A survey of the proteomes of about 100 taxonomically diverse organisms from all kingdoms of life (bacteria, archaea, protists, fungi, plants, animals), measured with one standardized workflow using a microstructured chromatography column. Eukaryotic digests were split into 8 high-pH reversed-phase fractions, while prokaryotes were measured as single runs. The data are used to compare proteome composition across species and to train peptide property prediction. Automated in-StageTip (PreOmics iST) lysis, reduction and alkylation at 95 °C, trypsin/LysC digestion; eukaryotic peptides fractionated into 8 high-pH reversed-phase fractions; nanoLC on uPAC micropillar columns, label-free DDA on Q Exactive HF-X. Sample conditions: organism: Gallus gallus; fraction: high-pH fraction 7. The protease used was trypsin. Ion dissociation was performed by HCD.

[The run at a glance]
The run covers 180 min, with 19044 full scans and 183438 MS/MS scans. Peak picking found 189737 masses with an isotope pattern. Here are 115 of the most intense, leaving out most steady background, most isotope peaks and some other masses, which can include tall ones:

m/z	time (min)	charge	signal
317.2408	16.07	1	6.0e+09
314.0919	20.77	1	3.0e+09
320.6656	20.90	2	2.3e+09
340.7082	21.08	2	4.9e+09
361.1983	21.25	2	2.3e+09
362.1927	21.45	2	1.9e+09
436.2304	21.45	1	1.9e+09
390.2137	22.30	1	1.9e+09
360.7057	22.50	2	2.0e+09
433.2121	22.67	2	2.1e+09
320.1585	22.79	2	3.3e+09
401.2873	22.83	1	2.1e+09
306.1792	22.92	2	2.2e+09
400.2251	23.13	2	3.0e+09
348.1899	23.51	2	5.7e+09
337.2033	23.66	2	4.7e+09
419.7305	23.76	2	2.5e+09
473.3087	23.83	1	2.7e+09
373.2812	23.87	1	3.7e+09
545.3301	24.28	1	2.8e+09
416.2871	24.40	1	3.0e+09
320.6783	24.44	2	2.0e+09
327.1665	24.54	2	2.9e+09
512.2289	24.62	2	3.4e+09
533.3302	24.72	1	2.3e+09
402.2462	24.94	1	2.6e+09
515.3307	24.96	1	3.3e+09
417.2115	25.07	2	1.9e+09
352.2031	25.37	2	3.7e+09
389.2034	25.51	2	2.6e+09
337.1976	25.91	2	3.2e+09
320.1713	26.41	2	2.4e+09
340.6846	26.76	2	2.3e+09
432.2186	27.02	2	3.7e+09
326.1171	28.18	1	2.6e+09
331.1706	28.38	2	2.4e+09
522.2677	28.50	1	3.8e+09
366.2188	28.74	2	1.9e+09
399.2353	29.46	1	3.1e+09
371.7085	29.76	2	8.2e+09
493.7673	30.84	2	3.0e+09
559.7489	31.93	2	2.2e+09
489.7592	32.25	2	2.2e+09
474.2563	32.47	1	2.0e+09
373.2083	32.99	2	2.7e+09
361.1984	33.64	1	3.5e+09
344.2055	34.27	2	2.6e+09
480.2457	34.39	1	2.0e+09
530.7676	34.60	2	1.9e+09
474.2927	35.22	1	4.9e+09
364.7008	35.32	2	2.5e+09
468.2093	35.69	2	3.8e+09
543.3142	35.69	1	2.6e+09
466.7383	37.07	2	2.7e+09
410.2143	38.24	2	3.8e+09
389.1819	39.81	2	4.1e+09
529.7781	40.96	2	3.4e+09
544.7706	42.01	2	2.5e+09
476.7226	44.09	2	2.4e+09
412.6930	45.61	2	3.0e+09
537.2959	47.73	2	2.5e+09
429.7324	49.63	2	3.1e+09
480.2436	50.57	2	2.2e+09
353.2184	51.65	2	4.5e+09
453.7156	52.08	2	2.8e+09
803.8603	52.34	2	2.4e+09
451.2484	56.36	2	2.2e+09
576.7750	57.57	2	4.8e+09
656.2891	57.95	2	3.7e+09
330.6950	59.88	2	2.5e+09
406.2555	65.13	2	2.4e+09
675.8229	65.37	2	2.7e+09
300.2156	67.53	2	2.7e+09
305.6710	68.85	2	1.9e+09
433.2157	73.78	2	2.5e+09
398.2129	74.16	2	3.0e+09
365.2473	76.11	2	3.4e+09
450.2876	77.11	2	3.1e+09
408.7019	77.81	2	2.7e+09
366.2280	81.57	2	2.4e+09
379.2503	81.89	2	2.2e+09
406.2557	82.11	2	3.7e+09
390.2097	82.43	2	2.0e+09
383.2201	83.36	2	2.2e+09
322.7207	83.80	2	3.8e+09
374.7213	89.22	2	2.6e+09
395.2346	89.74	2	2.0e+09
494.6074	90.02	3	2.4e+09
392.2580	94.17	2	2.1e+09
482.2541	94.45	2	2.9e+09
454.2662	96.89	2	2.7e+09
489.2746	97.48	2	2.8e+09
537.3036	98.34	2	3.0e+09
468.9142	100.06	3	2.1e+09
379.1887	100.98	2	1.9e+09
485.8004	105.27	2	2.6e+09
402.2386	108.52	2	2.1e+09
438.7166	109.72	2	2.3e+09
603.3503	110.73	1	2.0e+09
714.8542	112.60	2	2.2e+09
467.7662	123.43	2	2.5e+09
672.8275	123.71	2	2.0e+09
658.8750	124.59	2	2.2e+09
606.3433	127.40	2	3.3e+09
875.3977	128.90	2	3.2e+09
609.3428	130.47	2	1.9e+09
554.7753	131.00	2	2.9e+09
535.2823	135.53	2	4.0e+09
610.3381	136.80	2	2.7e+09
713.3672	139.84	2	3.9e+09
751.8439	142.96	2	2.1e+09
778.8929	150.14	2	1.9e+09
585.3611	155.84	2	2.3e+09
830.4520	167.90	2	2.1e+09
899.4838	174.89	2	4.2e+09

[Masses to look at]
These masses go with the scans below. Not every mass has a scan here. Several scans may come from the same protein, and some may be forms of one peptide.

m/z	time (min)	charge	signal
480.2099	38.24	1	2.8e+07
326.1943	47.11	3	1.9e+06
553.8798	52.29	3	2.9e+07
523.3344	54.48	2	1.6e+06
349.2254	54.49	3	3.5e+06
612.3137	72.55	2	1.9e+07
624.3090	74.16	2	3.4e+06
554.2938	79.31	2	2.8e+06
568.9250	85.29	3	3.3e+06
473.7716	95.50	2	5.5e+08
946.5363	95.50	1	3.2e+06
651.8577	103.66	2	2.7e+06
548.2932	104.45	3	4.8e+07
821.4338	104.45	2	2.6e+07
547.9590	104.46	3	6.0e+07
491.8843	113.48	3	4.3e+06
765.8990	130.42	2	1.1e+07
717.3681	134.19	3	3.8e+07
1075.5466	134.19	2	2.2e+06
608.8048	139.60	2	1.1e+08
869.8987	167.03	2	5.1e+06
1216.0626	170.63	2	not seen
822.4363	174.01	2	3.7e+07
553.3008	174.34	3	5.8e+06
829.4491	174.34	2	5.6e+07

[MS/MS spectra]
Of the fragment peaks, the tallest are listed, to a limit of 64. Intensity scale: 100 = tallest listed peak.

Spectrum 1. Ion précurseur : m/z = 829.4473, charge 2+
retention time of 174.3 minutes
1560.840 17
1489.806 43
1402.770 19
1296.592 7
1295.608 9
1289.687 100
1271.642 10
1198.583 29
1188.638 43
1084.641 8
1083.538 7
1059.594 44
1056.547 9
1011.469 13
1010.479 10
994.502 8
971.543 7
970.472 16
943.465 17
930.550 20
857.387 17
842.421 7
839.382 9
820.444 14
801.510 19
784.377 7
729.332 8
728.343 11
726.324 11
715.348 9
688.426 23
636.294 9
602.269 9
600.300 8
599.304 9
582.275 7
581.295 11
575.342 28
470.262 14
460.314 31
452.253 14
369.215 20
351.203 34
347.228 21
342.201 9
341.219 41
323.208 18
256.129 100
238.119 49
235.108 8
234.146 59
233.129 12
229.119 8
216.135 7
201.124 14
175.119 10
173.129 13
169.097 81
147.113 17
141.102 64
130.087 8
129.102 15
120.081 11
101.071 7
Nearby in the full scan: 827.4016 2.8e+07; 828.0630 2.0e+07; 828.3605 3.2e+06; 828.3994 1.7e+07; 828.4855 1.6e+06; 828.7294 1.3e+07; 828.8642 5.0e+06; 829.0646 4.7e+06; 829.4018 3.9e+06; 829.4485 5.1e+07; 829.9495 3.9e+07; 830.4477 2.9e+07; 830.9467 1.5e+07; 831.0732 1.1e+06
Peak annotations:
147.113 y1 +K
234.146 y2 +S
347.228 y3 +I
460.314 y4 +L
575.342 y5 +D
688.426 y6 +L
801.510 y7 +L
930.550 y8 +E
1059.594 y9 +E
1188.638 y10 +E
1289.687 y11 +T
1402.770 y12 +I
1489.806 y13 +S
1560.840 y14 +A
169.097 b2 +PA
256.129 b3 +S
369.215 b4 +I
470.262 b5 +T
599.304 b6 +E
728.343 b7 +E
857.387 b8 +E
970.472 b9 +L
1198.583 b11 +LD
129.102 y1-H2O
130.087 y1-NH3
216.135 y2-H2O
238.119 b3-H2O
351.203 b4-H2O
452.253 b5-H2O
581.295 b6-H2O
839.382 b8-H2O
141.102 a2
341.219 a4
820.444 precursor-H2O++
173.129 SI-CO internal
201.124 SI internal
229.119 LD internal
342.201 LLD internal
Ranked matches:
1) PASITEEELLDLISK | 90%

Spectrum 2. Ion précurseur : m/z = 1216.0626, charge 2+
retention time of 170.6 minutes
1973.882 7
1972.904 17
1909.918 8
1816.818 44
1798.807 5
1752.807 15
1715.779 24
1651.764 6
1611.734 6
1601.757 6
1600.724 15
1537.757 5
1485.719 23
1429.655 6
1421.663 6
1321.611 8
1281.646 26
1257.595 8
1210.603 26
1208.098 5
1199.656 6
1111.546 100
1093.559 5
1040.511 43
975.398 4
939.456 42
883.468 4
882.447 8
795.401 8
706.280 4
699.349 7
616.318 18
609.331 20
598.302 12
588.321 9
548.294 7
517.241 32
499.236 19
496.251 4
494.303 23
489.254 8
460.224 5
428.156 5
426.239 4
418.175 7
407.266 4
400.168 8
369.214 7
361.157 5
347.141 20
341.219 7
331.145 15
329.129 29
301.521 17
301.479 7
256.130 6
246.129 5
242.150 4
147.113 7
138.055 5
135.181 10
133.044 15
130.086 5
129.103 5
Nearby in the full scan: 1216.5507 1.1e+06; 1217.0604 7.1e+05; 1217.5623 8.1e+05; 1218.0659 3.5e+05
Peak annotations: -
Ranked matches: no peptide assigned

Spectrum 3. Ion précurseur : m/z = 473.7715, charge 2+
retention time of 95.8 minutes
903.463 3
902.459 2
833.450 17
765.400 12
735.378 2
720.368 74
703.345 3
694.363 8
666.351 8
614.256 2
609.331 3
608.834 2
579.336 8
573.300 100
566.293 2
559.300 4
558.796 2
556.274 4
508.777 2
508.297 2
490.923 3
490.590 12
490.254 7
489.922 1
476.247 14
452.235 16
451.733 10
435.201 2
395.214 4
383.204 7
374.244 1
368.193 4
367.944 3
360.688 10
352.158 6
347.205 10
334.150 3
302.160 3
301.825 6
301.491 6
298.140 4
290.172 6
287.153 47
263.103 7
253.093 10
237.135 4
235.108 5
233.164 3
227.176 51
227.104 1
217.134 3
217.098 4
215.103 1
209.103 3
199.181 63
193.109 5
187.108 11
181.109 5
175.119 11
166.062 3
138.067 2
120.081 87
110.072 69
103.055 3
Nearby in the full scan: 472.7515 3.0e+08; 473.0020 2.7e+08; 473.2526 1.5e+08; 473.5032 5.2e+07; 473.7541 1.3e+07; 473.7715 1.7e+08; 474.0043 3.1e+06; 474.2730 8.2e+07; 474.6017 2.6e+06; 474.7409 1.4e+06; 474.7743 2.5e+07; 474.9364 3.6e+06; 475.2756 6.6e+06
Peak annotations:
175.119 y1 +R
347.205 y3 +AT
476.247 y4 +E
573.300 y5 +P
287.153 y5++
720.368 y6 +F
360.688 y6++
833.450 y7 +L
227.176 b2 +IL
374.244 b3 +F
556.274 y5-NH3
703.345 y6-NH3
199.181 a2
227.104 PE internal
298.140 PEA internal
120.081 imm. F
Ranked matches:
1) ILFPEATR | 99%
Source protein: 26S proteasome non-ATPase regulatory subunit 8 (PSMD8, A0A8V0Y2J6)

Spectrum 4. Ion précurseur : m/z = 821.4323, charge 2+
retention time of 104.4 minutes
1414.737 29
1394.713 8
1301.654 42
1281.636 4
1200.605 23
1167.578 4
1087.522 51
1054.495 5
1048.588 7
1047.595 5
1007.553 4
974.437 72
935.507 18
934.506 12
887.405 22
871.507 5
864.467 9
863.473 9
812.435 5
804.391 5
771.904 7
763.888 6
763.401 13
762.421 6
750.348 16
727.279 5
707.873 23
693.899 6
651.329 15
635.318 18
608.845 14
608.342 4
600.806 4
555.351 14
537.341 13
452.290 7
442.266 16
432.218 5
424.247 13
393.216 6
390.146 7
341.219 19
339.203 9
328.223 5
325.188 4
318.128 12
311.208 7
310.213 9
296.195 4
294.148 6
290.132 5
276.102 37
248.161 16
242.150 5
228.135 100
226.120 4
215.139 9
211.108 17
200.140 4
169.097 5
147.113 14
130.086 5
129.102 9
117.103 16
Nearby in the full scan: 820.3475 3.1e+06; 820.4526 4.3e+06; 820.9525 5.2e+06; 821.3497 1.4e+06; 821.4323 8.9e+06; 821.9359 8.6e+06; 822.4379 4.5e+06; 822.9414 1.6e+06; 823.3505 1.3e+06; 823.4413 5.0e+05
Peak annotations:
147.113 y1 +K
248.161 y2 +T
635.318 y6
750.348 y7 +D
887.405 y8 +H
974.437 y9 +S
1087.522 y10 +I
1200.605 y11 +L
600.806 y11++
1301.654 y12 +T
651.329 y12++
1414.737 y13 +I
707.873 y13++
771.904 y14++ +Q
228.135 b2 +VQ
341.219 b3 +I
442.266 b4 +T
555.351 b5 +L
1007.553 b9
1167.578 b10 +C[Carbamidomethyl]
1281.636 b12 +GG
1394.713 b13 +L
129.102 y1-H2O
130.086 y1-NH3
211.108 b2-NH3
537.341 b5-H2O
200.140 a2
812.435 precursor-H2O++
215.139 IT internal
242.150 QI internal
310.213 ITL-H2O internal
328.223 ITL internal
Ranked matches:
1) VQITLISHDC[Carbamidomethyl]GGLTK | 99%
Source protein: Pterin-4-alpha-carbinolamine dehydratase 2 (PCBD2, Q9DG45)

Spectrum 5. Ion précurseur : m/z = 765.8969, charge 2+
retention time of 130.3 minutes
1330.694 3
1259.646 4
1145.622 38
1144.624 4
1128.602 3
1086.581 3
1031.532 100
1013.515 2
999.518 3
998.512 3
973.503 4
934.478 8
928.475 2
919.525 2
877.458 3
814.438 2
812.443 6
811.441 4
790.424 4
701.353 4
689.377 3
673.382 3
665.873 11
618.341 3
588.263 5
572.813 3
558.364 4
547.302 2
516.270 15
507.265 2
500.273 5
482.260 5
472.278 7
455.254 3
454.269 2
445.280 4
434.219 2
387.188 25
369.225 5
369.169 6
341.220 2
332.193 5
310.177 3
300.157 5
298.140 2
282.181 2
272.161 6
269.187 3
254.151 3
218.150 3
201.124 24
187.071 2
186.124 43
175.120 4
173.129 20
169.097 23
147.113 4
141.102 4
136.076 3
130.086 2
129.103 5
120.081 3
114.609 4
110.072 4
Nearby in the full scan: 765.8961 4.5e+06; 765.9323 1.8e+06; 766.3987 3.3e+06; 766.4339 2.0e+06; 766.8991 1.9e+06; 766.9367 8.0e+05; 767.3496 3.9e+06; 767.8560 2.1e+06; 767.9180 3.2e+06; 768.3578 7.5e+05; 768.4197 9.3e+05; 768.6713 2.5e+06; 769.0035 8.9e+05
Peak annotations:
175.120 y1 +R
434.219 y3 +C[Carbamidomethyl]V
547.302 y4 +L
618.341 y5 +A
689.377 y6 +A
790.424 y7 +T
877.458 y8 +S
934.478 y9 +G
1031.532 y10 +P
516.270 y10++
1144.624 y11 +L
572.813 y11++
1259.646 y12 +D
201.124 b2 +SL
272.161 b3 +A
387.188 b4 +D
500.273 b5 +L
1013.515 y10-H2O
507.265 y10-H2O++
254.151 b3-H2O
482.260 b5-H2O
173.129 a2
472.278 a5
187.071 AD internal
300.157 LAD internal
Ranked matches:
1) SLADLPGSTAALC[Carbamidomethyl]VR | 99%
Source protein: Integrator complex subunit 5 (INTS5, A0A8V0X0V3)

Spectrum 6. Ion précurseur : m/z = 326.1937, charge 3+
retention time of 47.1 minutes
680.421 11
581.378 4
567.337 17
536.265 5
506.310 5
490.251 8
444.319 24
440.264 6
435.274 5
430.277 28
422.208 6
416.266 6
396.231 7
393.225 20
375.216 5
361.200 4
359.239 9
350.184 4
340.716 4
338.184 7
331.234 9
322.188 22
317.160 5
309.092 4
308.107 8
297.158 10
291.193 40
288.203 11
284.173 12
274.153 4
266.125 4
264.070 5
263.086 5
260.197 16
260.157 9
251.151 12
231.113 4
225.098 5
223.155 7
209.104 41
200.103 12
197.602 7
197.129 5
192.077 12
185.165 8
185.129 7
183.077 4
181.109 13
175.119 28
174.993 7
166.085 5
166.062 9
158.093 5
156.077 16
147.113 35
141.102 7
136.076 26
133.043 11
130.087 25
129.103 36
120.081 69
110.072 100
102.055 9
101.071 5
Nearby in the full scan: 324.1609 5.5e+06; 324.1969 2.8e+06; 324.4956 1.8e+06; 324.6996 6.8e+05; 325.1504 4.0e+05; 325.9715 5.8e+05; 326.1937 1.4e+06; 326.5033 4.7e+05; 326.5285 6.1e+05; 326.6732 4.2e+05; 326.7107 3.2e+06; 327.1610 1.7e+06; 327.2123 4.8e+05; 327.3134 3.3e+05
Peak annotations:
175.119 y1 +R
288.203 y2 +L
359.239 y3 +A
430.277 y4 +A
567.337 y5 +H
284.173 y5++
680.421 y6 +L
340.716 y6++
440.264 y8++ +AQ
297.158 b3 +PAQ
274.153 b5++ +LH
158.093 y1-NH3
396.231 y7-NH3++
141.102 a2
322.188 LHA internal
393.225 LHAA internal
101.071 imm. Q
110.072 imm. H
Ranked matches:
1) PAQLHAALR | 98%
Source protein: Integrator complex subunit 5 (INTS5, A0A8V0X0V3)

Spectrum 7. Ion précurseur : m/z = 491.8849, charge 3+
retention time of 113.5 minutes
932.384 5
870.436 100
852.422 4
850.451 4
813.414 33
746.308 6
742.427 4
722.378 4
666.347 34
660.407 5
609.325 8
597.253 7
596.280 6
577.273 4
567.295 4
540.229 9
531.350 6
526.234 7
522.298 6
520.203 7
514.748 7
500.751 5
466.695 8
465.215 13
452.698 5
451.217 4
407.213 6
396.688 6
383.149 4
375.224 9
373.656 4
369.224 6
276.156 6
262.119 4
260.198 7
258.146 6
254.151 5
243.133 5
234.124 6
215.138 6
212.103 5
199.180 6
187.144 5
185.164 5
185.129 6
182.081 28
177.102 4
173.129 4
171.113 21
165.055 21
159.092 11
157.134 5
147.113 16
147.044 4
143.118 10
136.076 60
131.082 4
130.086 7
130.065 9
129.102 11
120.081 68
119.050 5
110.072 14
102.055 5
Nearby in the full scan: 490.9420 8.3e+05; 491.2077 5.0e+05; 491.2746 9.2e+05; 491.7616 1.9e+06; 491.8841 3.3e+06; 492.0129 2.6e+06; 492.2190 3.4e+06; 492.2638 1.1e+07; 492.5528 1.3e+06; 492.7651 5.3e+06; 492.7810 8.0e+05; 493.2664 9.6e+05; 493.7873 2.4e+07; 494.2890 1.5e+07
Peak annotations:
182.081 y1 +Y
383.149 b3 +MNH
520.203 b4 +H
746.308 b6 +PE
373.656 b6++
932.384 b7 +W
466.695 b7++
540.229 b8++ +F
597.253 b9++ +N
102.055 imm. E
110.072 imm. H
120.081 imm. F
136.076 imm. Y
159.092 imm. W
Ranked matches:
1) MNHHPEWFNVY | 90%
Source protein: Pterin-4-alpha-carbinolamine dehydratase 2 (PCBD2, Q9DG45) (or a close relative)

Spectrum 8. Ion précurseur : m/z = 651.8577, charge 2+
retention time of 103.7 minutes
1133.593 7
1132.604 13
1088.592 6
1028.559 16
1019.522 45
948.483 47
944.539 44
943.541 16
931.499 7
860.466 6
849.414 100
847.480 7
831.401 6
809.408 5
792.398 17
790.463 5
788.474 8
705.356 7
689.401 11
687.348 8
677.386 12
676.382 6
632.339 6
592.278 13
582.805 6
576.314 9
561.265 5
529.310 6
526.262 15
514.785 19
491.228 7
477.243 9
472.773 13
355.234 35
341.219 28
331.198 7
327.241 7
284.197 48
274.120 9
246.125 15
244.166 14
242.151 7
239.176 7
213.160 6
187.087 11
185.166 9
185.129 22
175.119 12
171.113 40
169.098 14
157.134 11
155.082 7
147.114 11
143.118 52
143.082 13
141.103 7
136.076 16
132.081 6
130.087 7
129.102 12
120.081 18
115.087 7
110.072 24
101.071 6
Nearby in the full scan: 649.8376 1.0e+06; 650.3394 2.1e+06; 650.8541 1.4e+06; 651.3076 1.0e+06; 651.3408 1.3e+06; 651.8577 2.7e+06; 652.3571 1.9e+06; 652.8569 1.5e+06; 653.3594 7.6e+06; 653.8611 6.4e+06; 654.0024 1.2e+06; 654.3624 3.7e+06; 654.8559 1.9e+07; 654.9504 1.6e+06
Peak annotations:
147.114 y1 +K
244.166 y2 +P
331.198 y3 +S
491.228 y4 +C[Carbamidomethyl]
592.278 y5 +T
705.356 y6 +L
792.398 y7 +S
849.414 y8 +G
948.483 y9 +V
1019.522 y10 +A
1132.604 y11 +I
171.113 b2 +AV
284.197 b3 +I
355.234 b4 +A
129.102 y1-H2O
130.087 y1-NH3
687.348 y6-H2O
831.401 y8-H2O
143.118 a2
327.241 a4
157.134 IA-CO internal
185.129 IA internal
185.166 VI-CO internal
213.160 VI internal
341.219 IAVG internal
Ranked matches:
1) AVIAVGSLTC[Carbamidomethyl]SPK | 99%
Source protein: Transmembrane protein 131 (TMEM131, A0A8V0YUI8)

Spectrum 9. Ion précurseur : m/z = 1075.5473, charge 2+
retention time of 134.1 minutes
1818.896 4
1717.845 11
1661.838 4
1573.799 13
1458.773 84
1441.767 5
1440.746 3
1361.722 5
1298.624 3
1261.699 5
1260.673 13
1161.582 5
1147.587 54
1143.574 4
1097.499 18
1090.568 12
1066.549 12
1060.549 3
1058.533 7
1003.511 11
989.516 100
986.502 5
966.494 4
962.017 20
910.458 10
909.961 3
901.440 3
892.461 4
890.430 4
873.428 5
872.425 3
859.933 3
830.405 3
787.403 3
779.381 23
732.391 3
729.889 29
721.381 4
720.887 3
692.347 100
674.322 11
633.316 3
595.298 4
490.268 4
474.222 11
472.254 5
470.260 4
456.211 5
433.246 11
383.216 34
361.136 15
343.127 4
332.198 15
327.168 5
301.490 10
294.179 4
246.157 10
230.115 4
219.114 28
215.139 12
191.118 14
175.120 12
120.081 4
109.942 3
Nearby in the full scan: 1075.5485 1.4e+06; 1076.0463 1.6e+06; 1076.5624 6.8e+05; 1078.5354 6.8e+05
Peak annotations:
175.120 y1 +R
246.157 y2 +A
383.216 y3 +H
595.298 y5 +PD
692.347 y6 +P
779.381 y7 +S
892.461 y8 +L
989.516 y9 +P
1090.568 y10 +T
1147.587 y11 +G
1260.673 y12 +L
1361.722 y13 +T
729.889 y14++ +P
1573.799 y15 +D
787.403 y15++
1717.845 y17 +GS
1818.896 y18 +T
909.961 y18++
966.494 y19++ +L
219.114 b2 +AF
332.198 b3 +L
433.246 b4 +T
490.268 b5 +G
890.430 b9
1003.511 b10 +L
1161.582 b12 +GT
720.887 y14-H2O++
721.381 y14-NH3++
901.440 y18-NH3++
472.254 b5-H2O
674.322 b7-H2O
872.425 b9-H2O
1143.574 b12-H2O
1440.746 b15-H2O
191.118 a2
1066.549 precursor-H2O++
215.139 LT internal
361.136 TGSD internal
470.260 PTLGT internal
120.081 imm. F
Ranked matches:
1) AFLTGSDPTLGTPLSPPDHAR | 99%
Source protein: Integrator complex subunit 5 (INTS5, A0A8V0X0V3)

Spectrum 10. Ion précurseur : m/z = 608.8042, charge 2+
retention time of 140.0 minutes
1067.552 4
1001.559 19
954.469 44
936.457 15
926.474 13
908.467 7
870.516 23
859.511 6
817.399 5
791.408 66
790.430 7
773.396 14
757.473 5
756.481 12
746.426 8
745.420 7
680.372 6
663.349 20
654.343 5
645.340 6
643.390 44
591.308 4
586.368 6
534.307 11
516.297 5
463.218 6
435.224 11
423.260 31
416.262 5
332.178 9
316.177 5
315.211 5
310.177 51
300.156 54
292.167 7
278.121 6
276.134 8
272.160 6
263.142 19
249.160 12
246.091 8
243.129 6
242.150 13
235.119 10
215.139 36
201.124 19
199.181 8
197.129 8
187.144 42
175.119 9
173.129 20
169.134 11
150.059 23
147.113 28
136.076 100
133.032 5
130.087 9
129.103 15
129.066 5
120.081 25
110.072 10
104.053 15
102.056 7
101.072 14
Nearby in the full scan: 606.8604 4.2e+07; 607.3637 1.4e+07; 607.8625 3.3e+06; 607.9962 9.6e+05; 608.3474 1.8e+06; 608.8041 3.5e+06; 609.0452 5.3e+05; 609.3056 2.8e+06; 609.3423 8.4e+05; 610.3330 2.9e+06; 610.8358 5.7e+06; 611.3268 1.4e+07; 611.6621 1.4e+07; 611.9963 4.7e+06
Peak annotations:
150.059 y1 +M
263.142 y2 +L
235.119 b2 +HP
534.307 b5 +VSL
663.349 b6 +E
332.178 b6++
791.408 b7 +Q
954.469 b8 +Y
1067.552 b9 +L
316.177 b3-H2O
516.297 b5-H2O
645.340 b6-H2O
773.396 b7-H2O
936.457 b8-H2O
926.474 a8
654.343 PVSLEQ internal
101.072 imm. Q
102.056 imm. E
104.053 imm. M
110.072 imm. H
136.076 imm. Y
Ranked matches:
1) HPVSLEQYLM | 99%
Source protein: 26S proteasome non-ATPase regulatory subunit 8 (PSMD8, A0A8V0Y2J6)

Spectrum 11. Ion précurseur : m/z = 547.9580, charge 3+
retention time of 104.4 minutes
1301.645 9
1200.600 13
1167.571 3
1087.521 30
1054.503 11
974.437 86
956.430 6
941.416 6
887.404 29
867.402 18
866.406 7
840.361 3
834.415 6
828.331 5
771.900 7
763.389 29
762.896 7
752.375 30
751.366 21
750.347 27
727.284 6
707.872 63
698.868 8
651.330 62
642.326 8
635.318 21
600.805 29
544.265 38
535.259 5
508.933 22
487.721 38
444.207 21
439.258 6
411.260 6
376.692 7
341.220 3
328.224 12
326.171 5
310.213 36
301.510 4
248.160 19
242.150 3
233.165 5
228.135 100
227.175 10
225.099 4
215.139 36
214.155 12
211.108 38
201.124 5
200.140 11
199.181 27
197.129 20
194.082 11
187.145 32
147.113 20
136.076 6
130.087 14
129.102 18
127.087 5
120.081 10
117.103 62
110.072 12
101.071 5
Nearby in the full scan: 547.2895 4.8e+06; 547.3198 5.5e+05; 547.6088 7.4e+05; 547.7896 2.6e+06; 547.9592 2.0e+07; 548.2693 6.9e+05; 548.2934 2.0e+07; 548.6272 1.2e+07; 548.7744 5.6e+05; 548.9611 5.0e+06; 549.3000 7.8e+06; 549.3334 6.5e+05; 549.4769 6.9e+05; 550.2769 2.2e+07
The same neutral mass as scan 4, in a different charge state and at about the same time. Recurring here: scan 4's y9, y10, y11, y11++, y12, y12++, y13++ and y14++.
Peak annotations:
147.113 y1 +K
248.160 y2 +T
635.318 y6
750.347 y7 +D
887.404 y8 +H
444.207 y8++
974.437 y9 +S
487.721 y9++
1087.521 y10 +I
544.265 y10++
1200.600 y11 +L
600.805 y11++
1301.645 y12 +T
651.330 y12++
707.872 y13++ +I
771.900 y14++ +Q
228.135 b2 +VQ
341.220 b3 +I
129.102 y1-H2O
130.087 y1-NH3
201.124 y4-NH3++
956.430 y9-H2O
535.259 y10-H2O++
642.326 y12-H2O++
698.868 y13-H2O++
762.896 y14-H2O++
763.389 y14-NH3++
211.108 b2-NH3
200.140 a2
187.145 IT-CO internal
197.129 IT-H2O internal
199.181 LI-CO internal
214.155 QI-CO internal
215.139 IT internal
225.099 SH internal
227.175 LI internal
242.150 QI internal
310.213 ITL-H2O internal
328.224 ITL internal
101.071 imm. Q
110.072 imm. H
Ranked matches:
1) VQITLISHDC[Carbamidomethyl]GGLTK | 99%
Source protein: Pterin-4-alpha-carbinolamine dehydratase 2 (PCBD2, Q9DG45)

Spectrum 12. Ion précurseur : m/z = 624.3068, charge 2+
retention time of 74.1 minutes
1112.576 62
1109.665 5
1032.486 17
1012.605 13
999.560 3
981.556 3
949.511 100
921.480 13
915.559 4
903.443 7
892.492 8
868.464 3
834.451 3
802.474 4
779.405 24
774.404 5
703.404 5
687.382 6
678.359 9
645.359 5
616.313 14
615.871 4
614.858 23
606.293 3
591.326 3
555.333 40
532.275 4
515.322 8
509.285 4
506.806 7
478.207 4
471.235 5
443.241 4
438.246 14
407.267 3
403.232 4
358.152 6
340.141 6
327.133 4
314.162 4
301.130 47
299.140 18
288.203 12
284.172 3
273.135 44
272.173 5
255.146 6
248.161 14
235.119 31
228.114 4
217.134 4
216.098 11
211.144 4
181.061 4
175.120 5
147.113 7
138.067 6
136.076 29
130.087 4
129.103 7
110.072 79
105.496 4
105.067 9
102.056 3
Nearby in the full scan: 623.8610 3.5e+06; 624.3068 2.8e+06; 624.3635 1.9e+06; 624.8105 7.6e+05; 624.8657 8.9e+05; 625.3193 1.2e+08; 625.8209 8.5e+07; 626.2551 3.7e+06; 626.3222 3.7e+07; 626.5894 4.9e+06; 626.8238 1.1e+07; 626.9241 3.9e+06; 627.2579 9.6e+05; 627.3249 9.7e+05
Peak annotations:
147.113 y1 +K
403.232 y3 +QQ
687.382 y6 +GVQ
834.451 y7 +F
921.480 y8 +S
327.133 b2 +YY
129.103 y1-H2O
130.087 y1-NH3
299.140 a2
136.076 imm. Y
Ranked matches:
1) YYSFGVQQQK | 75%
2) something else | 25%
Source protein: 26S proteasome non-ATPase regulatory subunit 8 (PSMD8, A0A8V0Y2J6), if the peptide is right

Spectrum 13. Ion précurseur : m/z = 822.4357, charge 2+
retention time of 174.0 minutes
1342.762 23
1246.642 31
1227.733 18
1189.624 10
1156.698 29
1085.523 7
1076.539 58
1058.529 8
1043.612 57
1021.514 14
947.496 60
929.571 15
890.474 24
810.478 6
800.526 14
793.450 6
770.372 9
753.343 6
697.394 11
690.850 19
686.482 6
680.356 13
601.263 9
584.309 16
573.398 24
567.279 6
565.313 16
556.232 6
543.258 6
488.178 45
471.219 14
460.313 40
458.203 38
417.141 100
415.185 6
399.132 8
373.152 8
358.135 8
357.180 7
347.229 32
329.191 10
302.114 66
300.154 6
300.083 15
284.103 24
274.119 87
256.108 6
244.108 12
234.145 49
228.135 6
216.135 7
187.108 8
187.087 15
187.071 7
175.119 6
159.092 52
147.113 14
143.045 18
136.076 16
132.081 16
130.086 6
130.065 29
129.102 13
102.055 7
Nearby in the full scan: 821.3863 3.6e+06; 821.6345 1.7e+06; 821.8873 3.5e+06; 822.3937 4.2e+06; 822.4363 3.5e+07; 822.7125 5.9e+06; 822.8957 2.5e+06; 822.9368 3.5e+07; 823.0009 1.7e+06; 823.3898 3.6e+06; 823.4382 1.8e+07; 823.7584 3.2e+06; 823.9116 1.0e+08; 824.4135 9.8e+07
Peak annotations:
147.113 y1 +K
234.145 y2 +S
347.229 y3 +L
460.313 y4 +L
573.398 y5 +I
686.482 y6 +I
800.526 y7 +N
929.571 y8 +E
1043.612 y9 +N
1156.698 y10 +L
1227.733 y11 +A
1342.762 y12 +D
302.114 b2 +DW
417.141 b3 +D
488.178 b4 +A
601.263 b5 +L
129.102 y1-H2O
130.086 y1-NH3
216.135 y2-H2O
284.103 b2-H2O
399.132 b3-H2O
274.119 a2
187.071 DA internal
228.135 LN internal
300.154 DAL internal
357.180 LNE internal
358.135 NEN internal
373.152 WDA internal
471.219 LNEN internal
102.055 imm. E
159.092 imm. W
Ranked matches:
1) DWDALNENIILLSK | 99%
Source protein: 26S proteasome non-ATPase regulatory subunit 12 (PSMD12, F1NPQ0)

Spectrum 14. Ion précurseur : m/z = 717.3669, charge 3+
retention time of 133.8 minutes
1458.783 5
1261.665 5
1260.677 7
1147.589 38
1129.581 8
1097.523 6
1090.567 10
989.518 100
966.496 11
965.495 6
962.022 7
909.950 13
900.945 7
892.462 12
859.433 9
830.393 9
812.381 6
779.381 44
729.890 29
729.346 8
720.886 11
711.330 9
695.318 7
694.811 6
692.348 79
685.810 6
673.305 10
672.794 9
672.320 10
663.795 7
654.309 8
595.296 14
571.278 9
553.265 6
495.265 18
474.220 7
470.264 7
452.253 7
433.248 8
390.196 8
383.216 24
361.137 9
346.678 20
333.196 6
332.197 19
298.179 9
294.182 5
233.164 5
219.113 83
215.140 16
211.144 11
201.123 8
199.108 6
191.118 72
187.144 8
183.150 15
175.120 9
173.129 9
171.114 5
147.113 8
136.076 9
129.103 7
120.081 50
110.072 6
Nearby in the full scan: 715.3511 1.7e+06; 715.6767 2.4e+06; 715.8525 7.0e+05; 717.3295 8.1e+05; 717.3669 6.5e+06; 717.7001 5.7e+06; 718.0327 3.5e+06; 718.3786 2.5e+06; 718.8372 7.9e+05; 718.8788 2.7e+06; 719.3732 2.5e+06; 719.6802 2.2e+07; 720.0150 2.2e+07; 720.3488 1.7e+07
Same neutral mass as scan 9, in a different charge state and at about the same time. The peaks in common include that scan's y8, y9, y10, y11, y12, y14++, y18++ and y19++.
Peak annotations:
175.120 y1 +R
383.216 y3 +HA
595.296 y5 +PD
692.348 y6 +P
346.678 y6++
779.381 y7 +S
390.196 y7++
892.462 y8 +L
989.518 y9 +P
495.265 y9++
1090.567 y10 +T
1147.589 y11 +G
1260.677 y12 +L
1458.783 y14 +PT
729.890 y14++
859.433 y17++ +GSD
909.950 y18++ +T
966.496 y19++ +L
219.113 b2 +AF
332.197 b3 +L
433.248 b4 +T
1129.581 y11-H2O
720.886 y14-H2O++
900.945 y18-H2O++
191.118 a2
171.114 LG internal
173.129 LS-CO internal
183.150 PL-CO internal
187.144 LT-CO internal
199.108 PT internal
201.123 LS internal
211.144 PL internal
215.140 LT internal
298.179 PLS internal
361.137 TGSD internal
470.264 PTLGT internal
110.072 imm. H
120.081 imm. F
Ranked matches:
1) AFLTGSDPTLGTPLSPPDHAR | 99%
Source protein: Integrator complex subunit 5 (INTS5, A0A8V0X0V3)

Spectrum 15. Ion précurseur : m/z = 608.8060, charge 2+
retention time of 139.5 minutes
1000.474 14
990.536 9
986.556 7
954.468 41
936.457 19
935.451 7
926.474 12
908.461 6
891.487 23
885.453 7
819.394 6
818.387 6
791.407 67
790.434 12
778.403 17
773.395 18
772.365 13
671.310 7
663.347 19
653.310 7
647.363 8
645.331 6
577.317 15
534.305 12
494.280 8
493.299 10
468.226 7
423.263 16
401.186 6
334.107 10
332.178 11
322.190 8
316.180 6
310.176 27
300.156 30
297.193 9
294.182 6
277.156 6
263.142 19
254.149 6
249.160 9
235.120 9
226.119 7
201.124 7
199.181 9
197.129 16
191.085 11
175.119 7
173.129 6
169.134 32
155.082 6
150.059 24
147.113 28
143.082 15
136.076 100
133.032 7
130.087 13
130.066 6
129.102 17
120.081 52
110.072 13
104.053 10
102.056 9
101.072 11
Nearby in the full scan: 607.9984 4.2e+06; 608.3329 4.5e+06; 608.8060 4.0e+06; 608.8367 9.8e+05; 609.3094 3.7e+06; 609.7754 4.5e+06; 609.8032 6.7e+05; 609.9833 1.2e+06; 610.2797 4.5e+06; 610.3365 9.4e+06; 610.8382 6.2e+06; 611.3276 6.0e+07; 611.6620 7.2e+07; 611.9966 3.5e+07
The same precursor as scan 10. Shared peaks include that scan's b2, b5, b6, b6++, b7, b8, y1 and y2.
Peak annotations:
150.059 y1 +M
263.142 y2 +L
235.120 b2 +HP
534.305 b5 +VSL
663.347 b6 +E
332.178 b6++
791.407 b7 +Q
954.468 b8 +Y
316.180 b3-H2O
645.331 b6-H2O
773.395 b7-H2O
936.457 b8-H2O
926.474 a8
101.072 imm. Q
102.056 imm. E
104.053 imm. M
110.072 imm. H
136.076 imm. Y
Ranked matches:
1) HPVSLEQYLM | 99%
Source protein: 26S proteasome non-ATPase regulatory subunit 8 (PSMD8, A0A8V0Y2J6)

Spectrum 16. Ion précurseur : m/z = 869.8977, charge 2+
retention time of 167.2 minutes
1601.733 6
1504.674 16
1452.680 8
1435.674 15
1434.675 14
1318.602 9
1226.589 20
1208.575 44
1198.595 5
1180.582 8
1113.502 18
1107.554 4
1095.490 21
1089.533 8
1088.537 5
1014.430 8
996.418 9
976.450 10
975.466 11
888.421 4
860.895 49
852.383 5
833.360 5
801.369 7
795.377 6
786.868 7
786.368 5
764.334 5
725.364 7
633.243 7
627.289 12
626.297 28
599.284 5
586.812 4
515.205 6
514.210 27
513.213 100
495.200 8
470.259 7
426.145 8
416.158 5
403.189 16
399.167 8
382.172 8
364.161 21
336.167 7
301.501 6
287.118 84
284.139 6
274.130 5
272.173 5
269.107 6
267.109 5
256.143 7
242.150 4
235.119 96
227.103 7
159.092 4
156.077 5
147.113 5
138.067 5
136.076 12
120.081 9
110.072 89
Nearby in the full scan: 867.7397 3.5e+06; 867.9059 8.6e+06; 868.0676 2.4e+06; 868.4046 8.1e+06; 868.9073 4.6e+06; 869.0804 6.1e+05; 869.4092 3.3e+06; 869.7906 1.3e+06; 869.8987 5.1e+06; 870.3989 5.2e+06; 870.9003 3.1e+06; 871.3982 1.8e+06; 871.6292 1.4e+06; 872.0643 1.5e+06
Peak annotations: -
Ranked matches: no peptide assigned

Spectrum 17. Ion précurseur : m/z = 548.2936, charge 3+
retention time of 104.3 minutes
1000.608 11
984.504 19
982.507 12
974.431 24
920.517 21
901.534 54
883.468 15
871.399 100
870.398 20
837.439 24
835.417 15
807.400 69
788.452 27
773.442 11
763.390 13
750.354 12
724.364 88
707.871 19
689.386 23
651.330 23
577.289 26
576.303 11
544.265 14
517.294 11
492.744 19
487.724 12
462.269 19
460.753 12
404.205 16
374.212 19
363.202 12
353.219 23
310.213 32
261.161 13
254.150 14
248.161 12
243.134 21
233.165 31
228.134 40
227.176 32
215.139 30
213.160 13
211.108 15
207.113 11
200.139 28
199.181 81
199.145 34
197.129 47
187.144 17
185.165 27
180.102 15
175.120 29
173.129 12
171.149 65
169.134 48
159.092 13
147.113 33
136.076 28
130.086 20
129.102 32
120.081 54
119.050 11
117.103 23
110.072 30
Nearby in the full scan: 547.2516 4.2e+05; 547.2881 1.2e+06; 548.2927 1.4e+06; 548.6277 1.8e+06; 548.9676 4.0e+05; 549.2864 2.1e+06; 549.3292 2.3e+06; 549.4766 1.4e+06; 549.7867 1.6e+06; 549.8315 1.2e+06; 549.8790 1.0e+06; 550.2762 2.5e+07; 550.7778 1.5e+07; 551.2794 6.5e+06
Peak annotations:
147.113 y1 +K
248.161 y2 +T
974.431 y9
487.724 y9++
544.265 y10++ +I
651.330 y12++ +TL
707.871 y13++ +I
228.134 b2 +VQ
129.102 y1-H2O
130.086 y1-NH3
763.390 y14-NH3++
211.108 b2-NH3
200.139 a2
110.072 imm. H
Ranked matches:
1) VQITLISHDC[Carbamidomethyl]GGLTK isolated at M+1 | 99%
Source protein: Pterin-4-alpha-carbinolamine dehydratase 2 (PCBD2, Q9DG45)

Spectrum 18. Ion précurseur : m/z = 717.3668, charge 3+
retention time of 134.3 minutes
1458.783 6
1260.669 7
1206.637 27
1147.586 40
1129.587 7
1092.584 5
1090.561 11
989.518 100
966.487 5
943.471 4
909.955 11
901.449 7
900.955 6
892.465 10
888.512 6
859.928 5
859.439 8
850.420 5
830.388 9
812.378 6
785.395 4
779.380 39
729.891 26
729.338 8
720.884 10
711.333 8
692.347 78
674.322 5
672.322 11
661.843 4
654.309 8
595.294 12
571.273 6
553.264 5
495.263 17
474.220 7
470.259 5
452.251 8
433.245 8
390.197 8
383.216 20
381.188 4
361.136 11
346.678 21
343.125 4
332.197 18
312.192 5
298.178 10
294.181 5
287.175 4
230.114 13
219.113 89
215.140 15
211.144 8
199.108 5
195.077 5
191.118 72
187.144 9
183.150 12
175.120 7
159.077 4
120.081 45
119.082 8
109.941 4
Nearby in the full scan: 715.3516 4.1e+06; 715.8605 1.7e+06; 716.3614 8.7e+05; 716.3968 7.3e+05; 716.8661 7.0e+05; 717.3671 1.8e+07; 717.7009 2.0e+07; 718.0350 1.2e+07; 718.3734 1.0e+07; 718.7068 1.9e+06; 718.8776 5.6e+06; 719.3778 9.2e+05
Same precursor as scan 14. Shared peaks include scan 14's y9++, y10, y11, y12, y14, y14++, y17++ and y18++.
Peak annotations:
175.120 y1 +R
383.216 y3 +HA
595.294 y5 +PD
692.347 y6 +P
346.678 y6++
779.380 y7 +S
390.197 y7++
892.465 y8 +L
989.518 y9 +P
495.263 y9++
1090.561 y10 +T
1147.586 y11 +G
1260.669 y12 +L
1458.783 y14 +PT
729.891 y14++
859.439 y17++ +GSD
909.955 y18++ +T
219.113 b2 +AF
332.197 b3 +L
433.245 b4 +T
381.188 y7-H2O++
1129.587 y11-H2O
720.884 y14-H2O++
850.420 y17-H2O++
900.955 y18-H2O++
901.449 y18-NH3++
674.322 b7-H2O
191.118 a2
159.077 TG internal
183.150 PL-CO internal
187.144 LT-CO internal
199.108 PT internal
211.144 PL internal
215.140 LT internal
294.181 PTL-H2O internal
298.178 PLS internal
312.192 PTL internal
361.136 TGSD internal
470.259 PTLGT internal
120.081 imm. F
Ranked matches:
1) AFLTGSDPTLGTPLSPPDHAR | 99%
Source protein: Integrator complex subunit 5 (INTS5, A0A8V0X0V3)

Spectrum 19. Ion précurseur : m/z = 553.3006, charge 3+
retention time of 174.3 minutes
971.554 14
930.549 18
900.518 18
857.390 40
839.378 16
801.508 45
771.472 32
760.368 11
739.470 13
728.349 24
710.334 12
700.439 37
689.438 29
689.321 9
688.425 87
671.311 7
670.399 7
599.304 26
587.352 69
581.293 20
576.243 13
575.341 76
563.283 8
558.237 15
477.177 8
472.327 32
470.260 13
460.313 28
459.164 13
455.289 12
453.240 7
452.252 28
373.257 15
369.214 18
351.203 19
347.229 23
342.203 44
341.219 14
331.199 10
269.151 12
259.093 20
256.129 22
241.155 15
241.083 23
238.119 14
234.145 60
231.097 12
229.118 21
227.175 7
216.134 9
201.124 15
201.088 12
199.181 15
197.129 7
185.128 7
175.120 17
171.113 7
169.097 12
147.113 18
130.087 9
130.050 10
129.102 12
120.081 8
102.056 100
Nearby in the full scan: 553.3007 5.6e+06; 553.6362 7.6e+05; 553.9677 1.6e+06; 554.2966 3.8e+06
Same neutral mass as scan 1, in a different charge state and at about the same time. Shared peaks include that scan's y1, y2, y3, y4, y5, y6, y7 and y8.
Peak annotations:
147.113 y1 +K
234.145 y2 +S
347.229 y3 +I
460.313 y4 +L
575.341 y5 +D
688.425 y6 +L
801.508 y7 +L
930.549 y8 +E
169.097 b2 +PA
256.129 b3 +S
369.214 b4 +I
470.260 b5 +T
599.304 b6 +E
728.349 b7 +E
857.390 b8 +E
129.102 y1-H2O
130.087 y1-NH3
216.134 y2-H2O
238.119 b3-H2O
351.203 b4-H2O
452.252 b5-H2O
581.293 b6-H2O
710.334 b7-H2O
839.378 b8-H2O
341.219 a4
199.181 LL-CO internal
201.124 SI internal
227.175 LL internal
229.118 LD internal
231.097 TE internal
241.083 EE-H2O internal
259.093 EE internal
342.203 LLD internal
455.289 LLDL internal
102.056 imm. E
Ranked matches:
1) PASITEEELLDLISK | 90%
Likely co-fragmented peptide: SC[Carbamidomethyl]QTVLAEALDVVVR, 3+, precursor 553.96. Ions: y1 175.120, y3 373.257, y4 472.327, b4 477.177, b5 576.243, y5 587.352, y6 700.439, b7 760.368, y7 771.472, y8 900.518, y9 971.554

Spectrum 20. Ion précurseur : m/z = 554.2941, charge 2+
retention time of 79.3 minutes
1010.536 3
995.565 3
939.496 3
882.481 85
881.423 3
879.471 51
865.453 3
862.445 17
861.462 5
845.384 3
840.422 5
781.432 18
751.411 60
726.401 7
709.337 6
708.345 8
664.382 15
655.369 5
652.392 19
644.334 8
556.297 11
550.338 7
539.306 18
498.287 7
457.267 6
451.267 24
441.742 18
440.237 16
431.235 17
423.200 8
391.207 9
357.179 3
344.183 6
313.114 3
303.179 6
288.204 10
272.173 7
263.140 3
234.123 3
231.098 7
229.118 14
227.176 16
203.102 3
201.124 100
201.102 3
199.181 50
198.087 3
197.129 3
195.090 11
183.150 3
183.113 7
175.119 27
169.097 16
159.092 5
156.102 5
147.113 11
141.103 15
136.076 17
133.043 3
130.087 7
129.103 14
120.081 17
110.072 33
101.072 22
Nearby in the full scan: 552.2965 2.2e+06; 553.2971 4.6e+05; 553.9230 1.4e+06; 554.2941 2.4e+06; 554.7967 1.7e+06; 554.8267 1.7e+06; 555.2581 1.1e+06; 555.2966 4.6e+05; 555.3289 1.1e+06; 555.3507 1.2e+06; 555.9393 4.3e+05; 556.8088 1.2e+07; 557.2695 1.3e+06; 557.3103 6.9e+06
Peak annotations:
175.119 y1 +R
288.204 y2 +I
451.267 y3 +Y
550.338 y4 +V
664.382 y5 +N
751.411 y6 +S
879.471 y7 +Q
440.237 y7++
229.118 b2 +DI
357.179 b3 +Q
861.462 y7-H2O
862.445 y7-NH3
431.235 y7-H2O++
201.124 a2
263.140 VY internal
101.072 imm. Q
136.076 imm. Y
Ranked matches:
1) DIQSNVYIR | 99%
Source protein: 26S proteasome non-ATPase regulatory subunit 8 (PSMD8, A0A8V0Y2J6)

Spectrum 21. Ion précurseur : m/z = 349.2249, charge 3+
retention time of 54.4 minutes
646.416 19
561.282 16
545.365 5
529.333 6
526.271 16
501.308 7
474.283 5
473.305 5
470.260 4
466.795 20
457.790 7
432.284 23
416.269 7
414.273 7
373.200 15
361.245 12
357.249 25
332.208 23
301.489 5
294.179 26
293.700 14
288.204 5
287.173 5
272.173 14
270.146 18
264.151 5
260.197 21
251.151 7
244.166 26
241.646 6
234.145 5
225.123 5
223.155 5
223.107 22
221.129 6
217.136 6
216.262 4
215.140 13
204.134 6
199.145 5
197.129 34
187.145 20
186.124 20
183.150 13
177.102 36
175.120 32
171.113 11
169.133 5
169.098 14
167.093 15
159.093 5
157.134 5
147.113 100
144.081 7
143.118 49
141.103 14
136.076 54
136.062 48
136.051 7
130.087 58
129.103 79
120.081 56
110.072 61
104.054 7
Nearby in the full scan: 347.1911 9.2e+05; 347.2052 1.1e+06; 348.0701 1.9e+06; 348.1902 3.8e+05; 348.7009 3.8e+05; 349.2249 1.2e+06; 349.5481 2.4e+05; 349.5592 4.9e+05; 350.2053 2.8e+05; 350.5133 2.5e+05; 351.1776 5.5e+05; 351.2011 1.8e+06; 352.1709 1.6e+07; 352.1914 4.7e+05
Peak annotations:
147.113 y1 +K
260.197 y2 +I
361.245 y3 +T
432.284 y4 +A
545.365 y5 +L
646.416 y6 +T
416.269 y7++ +K[Carbamidomethyl]
466.795 y8++ +T
215.140 b2 +LT
501.308 b4 +K[Carbamidomethyl]T
251.151 b4++
129.103 y1-H2O
130.087 y1-NH3
414.273 y4-H2O
457.790 y8-H2O++
197.129 b2-H2O
187.145 a2
473.305 a4
Ranked matches:
1) LTK[Carbamidomethyl]TLATIK | 90%
Source protein: 26S proteasome non-ATPase regulatory subunit 12 (PSMD12, F1NPQ0)

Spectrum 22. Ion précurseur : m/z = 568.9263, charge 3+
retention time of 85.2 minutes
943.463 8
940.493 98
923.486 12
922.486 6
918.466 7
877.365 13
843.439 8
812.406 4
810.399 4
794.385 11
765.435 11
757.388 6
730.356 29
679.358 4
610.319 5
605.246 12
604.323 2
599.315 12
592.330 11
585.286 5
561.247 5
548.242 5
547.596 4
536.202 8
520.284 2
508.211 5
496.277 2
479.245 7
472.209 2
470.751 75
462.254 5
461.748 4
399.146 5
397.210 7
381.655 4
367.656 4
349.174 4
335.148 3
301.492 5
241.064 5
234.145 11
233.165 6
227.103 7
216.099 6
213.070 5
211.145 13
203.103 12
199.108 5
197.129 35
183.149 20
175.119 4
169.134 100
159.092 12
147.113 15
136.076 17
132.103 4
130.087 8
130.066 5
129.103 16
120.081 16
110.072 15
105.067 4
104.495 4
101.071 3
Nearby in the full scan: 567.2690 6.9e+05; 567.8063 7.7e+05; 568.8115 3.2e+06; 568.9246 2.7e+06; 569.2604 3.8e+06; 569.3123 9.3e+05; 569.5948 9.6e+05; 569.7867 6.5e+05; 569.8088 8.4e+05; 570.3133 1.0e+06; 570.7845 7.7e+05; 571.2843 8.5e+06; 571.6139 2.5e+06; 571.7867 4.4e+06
Peak annotations:
147.113 y1 +K
234.145 y2 +S
397.210 y3 +Y
199.108 y3++
496.277 y4 +V
610.319 y5 +N
757.388 y6 +F
943.463 y7 +W
585.286 y9++ +PE
399.146 b3 +M[Oxidation]NH
536.202 b4 +H
381.655 b6++ +PE
605.246 b9++ +WFN
129.103 y1-H2O
130.087 y1-NH3
479.245 y4-NH3
335.148 b3-CH4SO
472.209 b4-CH4SO
508.211 a4
547.596 precursor-CH4SO+++
110.072 imm. H
120.081 imm. F
136.076 imm. Y
159.092 imm. W
Ranked matches:
1) M[Oxidation]NHHPEWFNVYSK | 99%
Source protein: Pterin-4-alpha-carbinolamine dehydratase 2 (PCBD2, Q9DG45)

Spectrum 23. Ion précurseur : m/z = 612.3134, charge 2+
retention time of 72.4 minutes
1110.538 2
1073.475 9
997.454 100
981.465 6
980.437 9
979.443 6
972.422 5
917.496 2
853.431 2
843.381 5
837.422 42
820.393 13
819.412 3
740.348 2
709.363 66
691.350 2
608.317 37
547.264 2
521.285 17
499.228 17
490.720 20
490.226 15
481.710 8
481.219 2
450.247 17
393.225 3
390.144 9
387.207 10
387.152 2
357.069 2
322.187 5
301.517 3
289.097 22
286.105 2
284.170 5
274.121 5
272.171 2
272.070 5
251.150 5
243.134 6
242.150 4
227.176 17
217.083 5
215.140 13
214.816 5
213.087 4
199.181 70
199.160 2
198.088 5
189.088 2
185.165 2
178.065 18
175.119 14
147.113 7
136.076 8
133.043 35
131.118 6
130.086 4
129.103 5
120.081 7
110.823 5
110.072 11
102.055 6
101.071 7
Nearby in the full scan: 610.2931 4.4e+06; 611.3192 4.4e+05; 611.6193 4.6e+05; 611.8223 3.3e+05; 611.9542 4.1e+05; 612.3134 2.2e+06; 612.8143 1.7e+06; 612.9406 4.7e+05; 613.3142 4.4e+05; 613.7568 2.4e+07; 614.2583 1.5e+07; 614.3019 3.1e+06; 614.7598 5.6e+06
Peak annotations:
175.119 y1 +R
322.187 y2 +F
393.225 y3 +A
450.247 y4 +G
521.285 y5 +A
608.317 y6 +S
709.363 y7 +T
837.422 y8 +Q
997.454 y9 +C[Carbamidomethyl]
499.228 y9++
1110.538 y10 +I
227.176 b2 +LI
387.207 b3 +C[Carbamidomethyl]
691.350 y7-H2O
819.412 y8-H2O
820.393 y8-NH3
979.443 y9-H2O
490.226 y9-H2O++
490.720 y9-NH3++
547.264 y10-NH3++
199.181 a2
189.088 TS internal
274.121 IC[Carbamidomethyl] internal
289.097 C[Carbamidomethyl]Q internal
390.144 C[Carbamidomethyl]QT internal
101.071 imm. Q
120.081 imm. F
133.043 imm. C(cam)
Ranked matches:
1) LIC[Carbamidomethyl]QTSAGAFR | 99%
Source protein: Integrator complex subunit 5 (INTS5, A0A8V0X0V3)

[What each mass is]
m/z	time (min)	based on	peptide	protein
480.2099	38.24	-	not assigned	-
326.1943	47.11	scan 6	PAQLHAALR	INTS5
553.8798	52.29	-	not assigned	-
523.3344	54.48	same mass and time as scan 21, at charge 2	LTK[Carbamidomethyl]TLATIK	PSMD12
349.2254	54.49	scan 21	LTK[Carbamidomethyl]TLATIK	PSMD12
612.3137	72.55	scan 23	LIC[Carbamidomethyl]QTSAGAFR	INTS5
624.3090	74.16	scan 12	YYSFGVQQQK (uncertain)	PSMD8, if the peptide is right
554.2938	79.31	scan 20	DIQSNVYIR	PSMD8
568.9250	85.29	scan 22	M[Oxidation]NHHPEWFNVYSK	PCBD2
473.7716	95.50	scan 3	ILFPEATR	PSMD8
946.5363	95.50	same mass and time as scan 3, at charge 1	ILFPEATR	PSMD8
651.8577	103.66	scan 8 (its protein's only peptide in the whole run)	AVIAVGSLTC[Carbamidomethyl]SPK	TMEM131 (rests on one peptide)
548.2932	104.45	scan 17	VQITLISHDC[Carbamidomethyl]GGLTK isolated at M+1	PCBD2
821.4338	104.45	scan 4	VQITLISHDC[Carbamidomethyl]GGLTK	PCBD2
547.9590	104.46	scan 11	VQITLISHDC[Carbamidomethyl]GGLTK	PCBD2
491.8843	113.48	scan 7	MNHHPEWFNVY	PCBD2 (or a close relative)
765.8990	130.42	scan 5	SLADLPGSTAALC[Carbamidomethyl]VR	INTS5
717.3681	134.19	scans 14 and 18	AFLTGSDPTLGTPLSPPDHAR	INTS5
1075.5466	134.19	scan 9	AFLTGSDPTLGTPLSPPDHAR	INTS5
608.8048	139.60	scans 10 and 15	HPVSLEQYLM	PSMD8
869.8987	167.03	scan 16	not assigned	-
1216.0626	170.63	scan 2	not assigned	-
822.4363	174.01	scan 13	DWDALNENIILLSK	PSMD12
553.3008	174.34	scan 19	PASITEEELLDLISK	-
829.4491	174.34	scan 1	PASITEEELLDLISK	-

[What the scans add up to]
- Scans 3, 10, 15 and 20: 3 peptides of 26S proteasome non-ATPase regulatory subunit 8 (PSMD8, A0A8V0Y2J6). These scans cover residues 146-164 and 220-227 of its 288 residues. Scan 12 may belong here too.
- Scans 4, 7, 11, 17 and 22: 3 peptides of Pterin-4-alpha-carbinolamine dehydratase 2 (PCBD2, Q9DG45). These scans cover residues 60-87 of its 103 residues. 1 of the peptides could also come from a close relative.
- Scans 5, 6, 9, 14, 18 and 23: 4 peptides of Integrator complex subunit 5 (INTS5, A0A8V0X0V3). These scans cover residues 29-49, 349-359, 494-508 and 587-595 of its 951 residues.
- Scans 13 and 21: 2 peptides of 26S proteasome non-ATPase regulatory subunit 12 (PSMD12, F1NPQ0). These scans cover residues 79-92 and 145-153 of its 456 residues.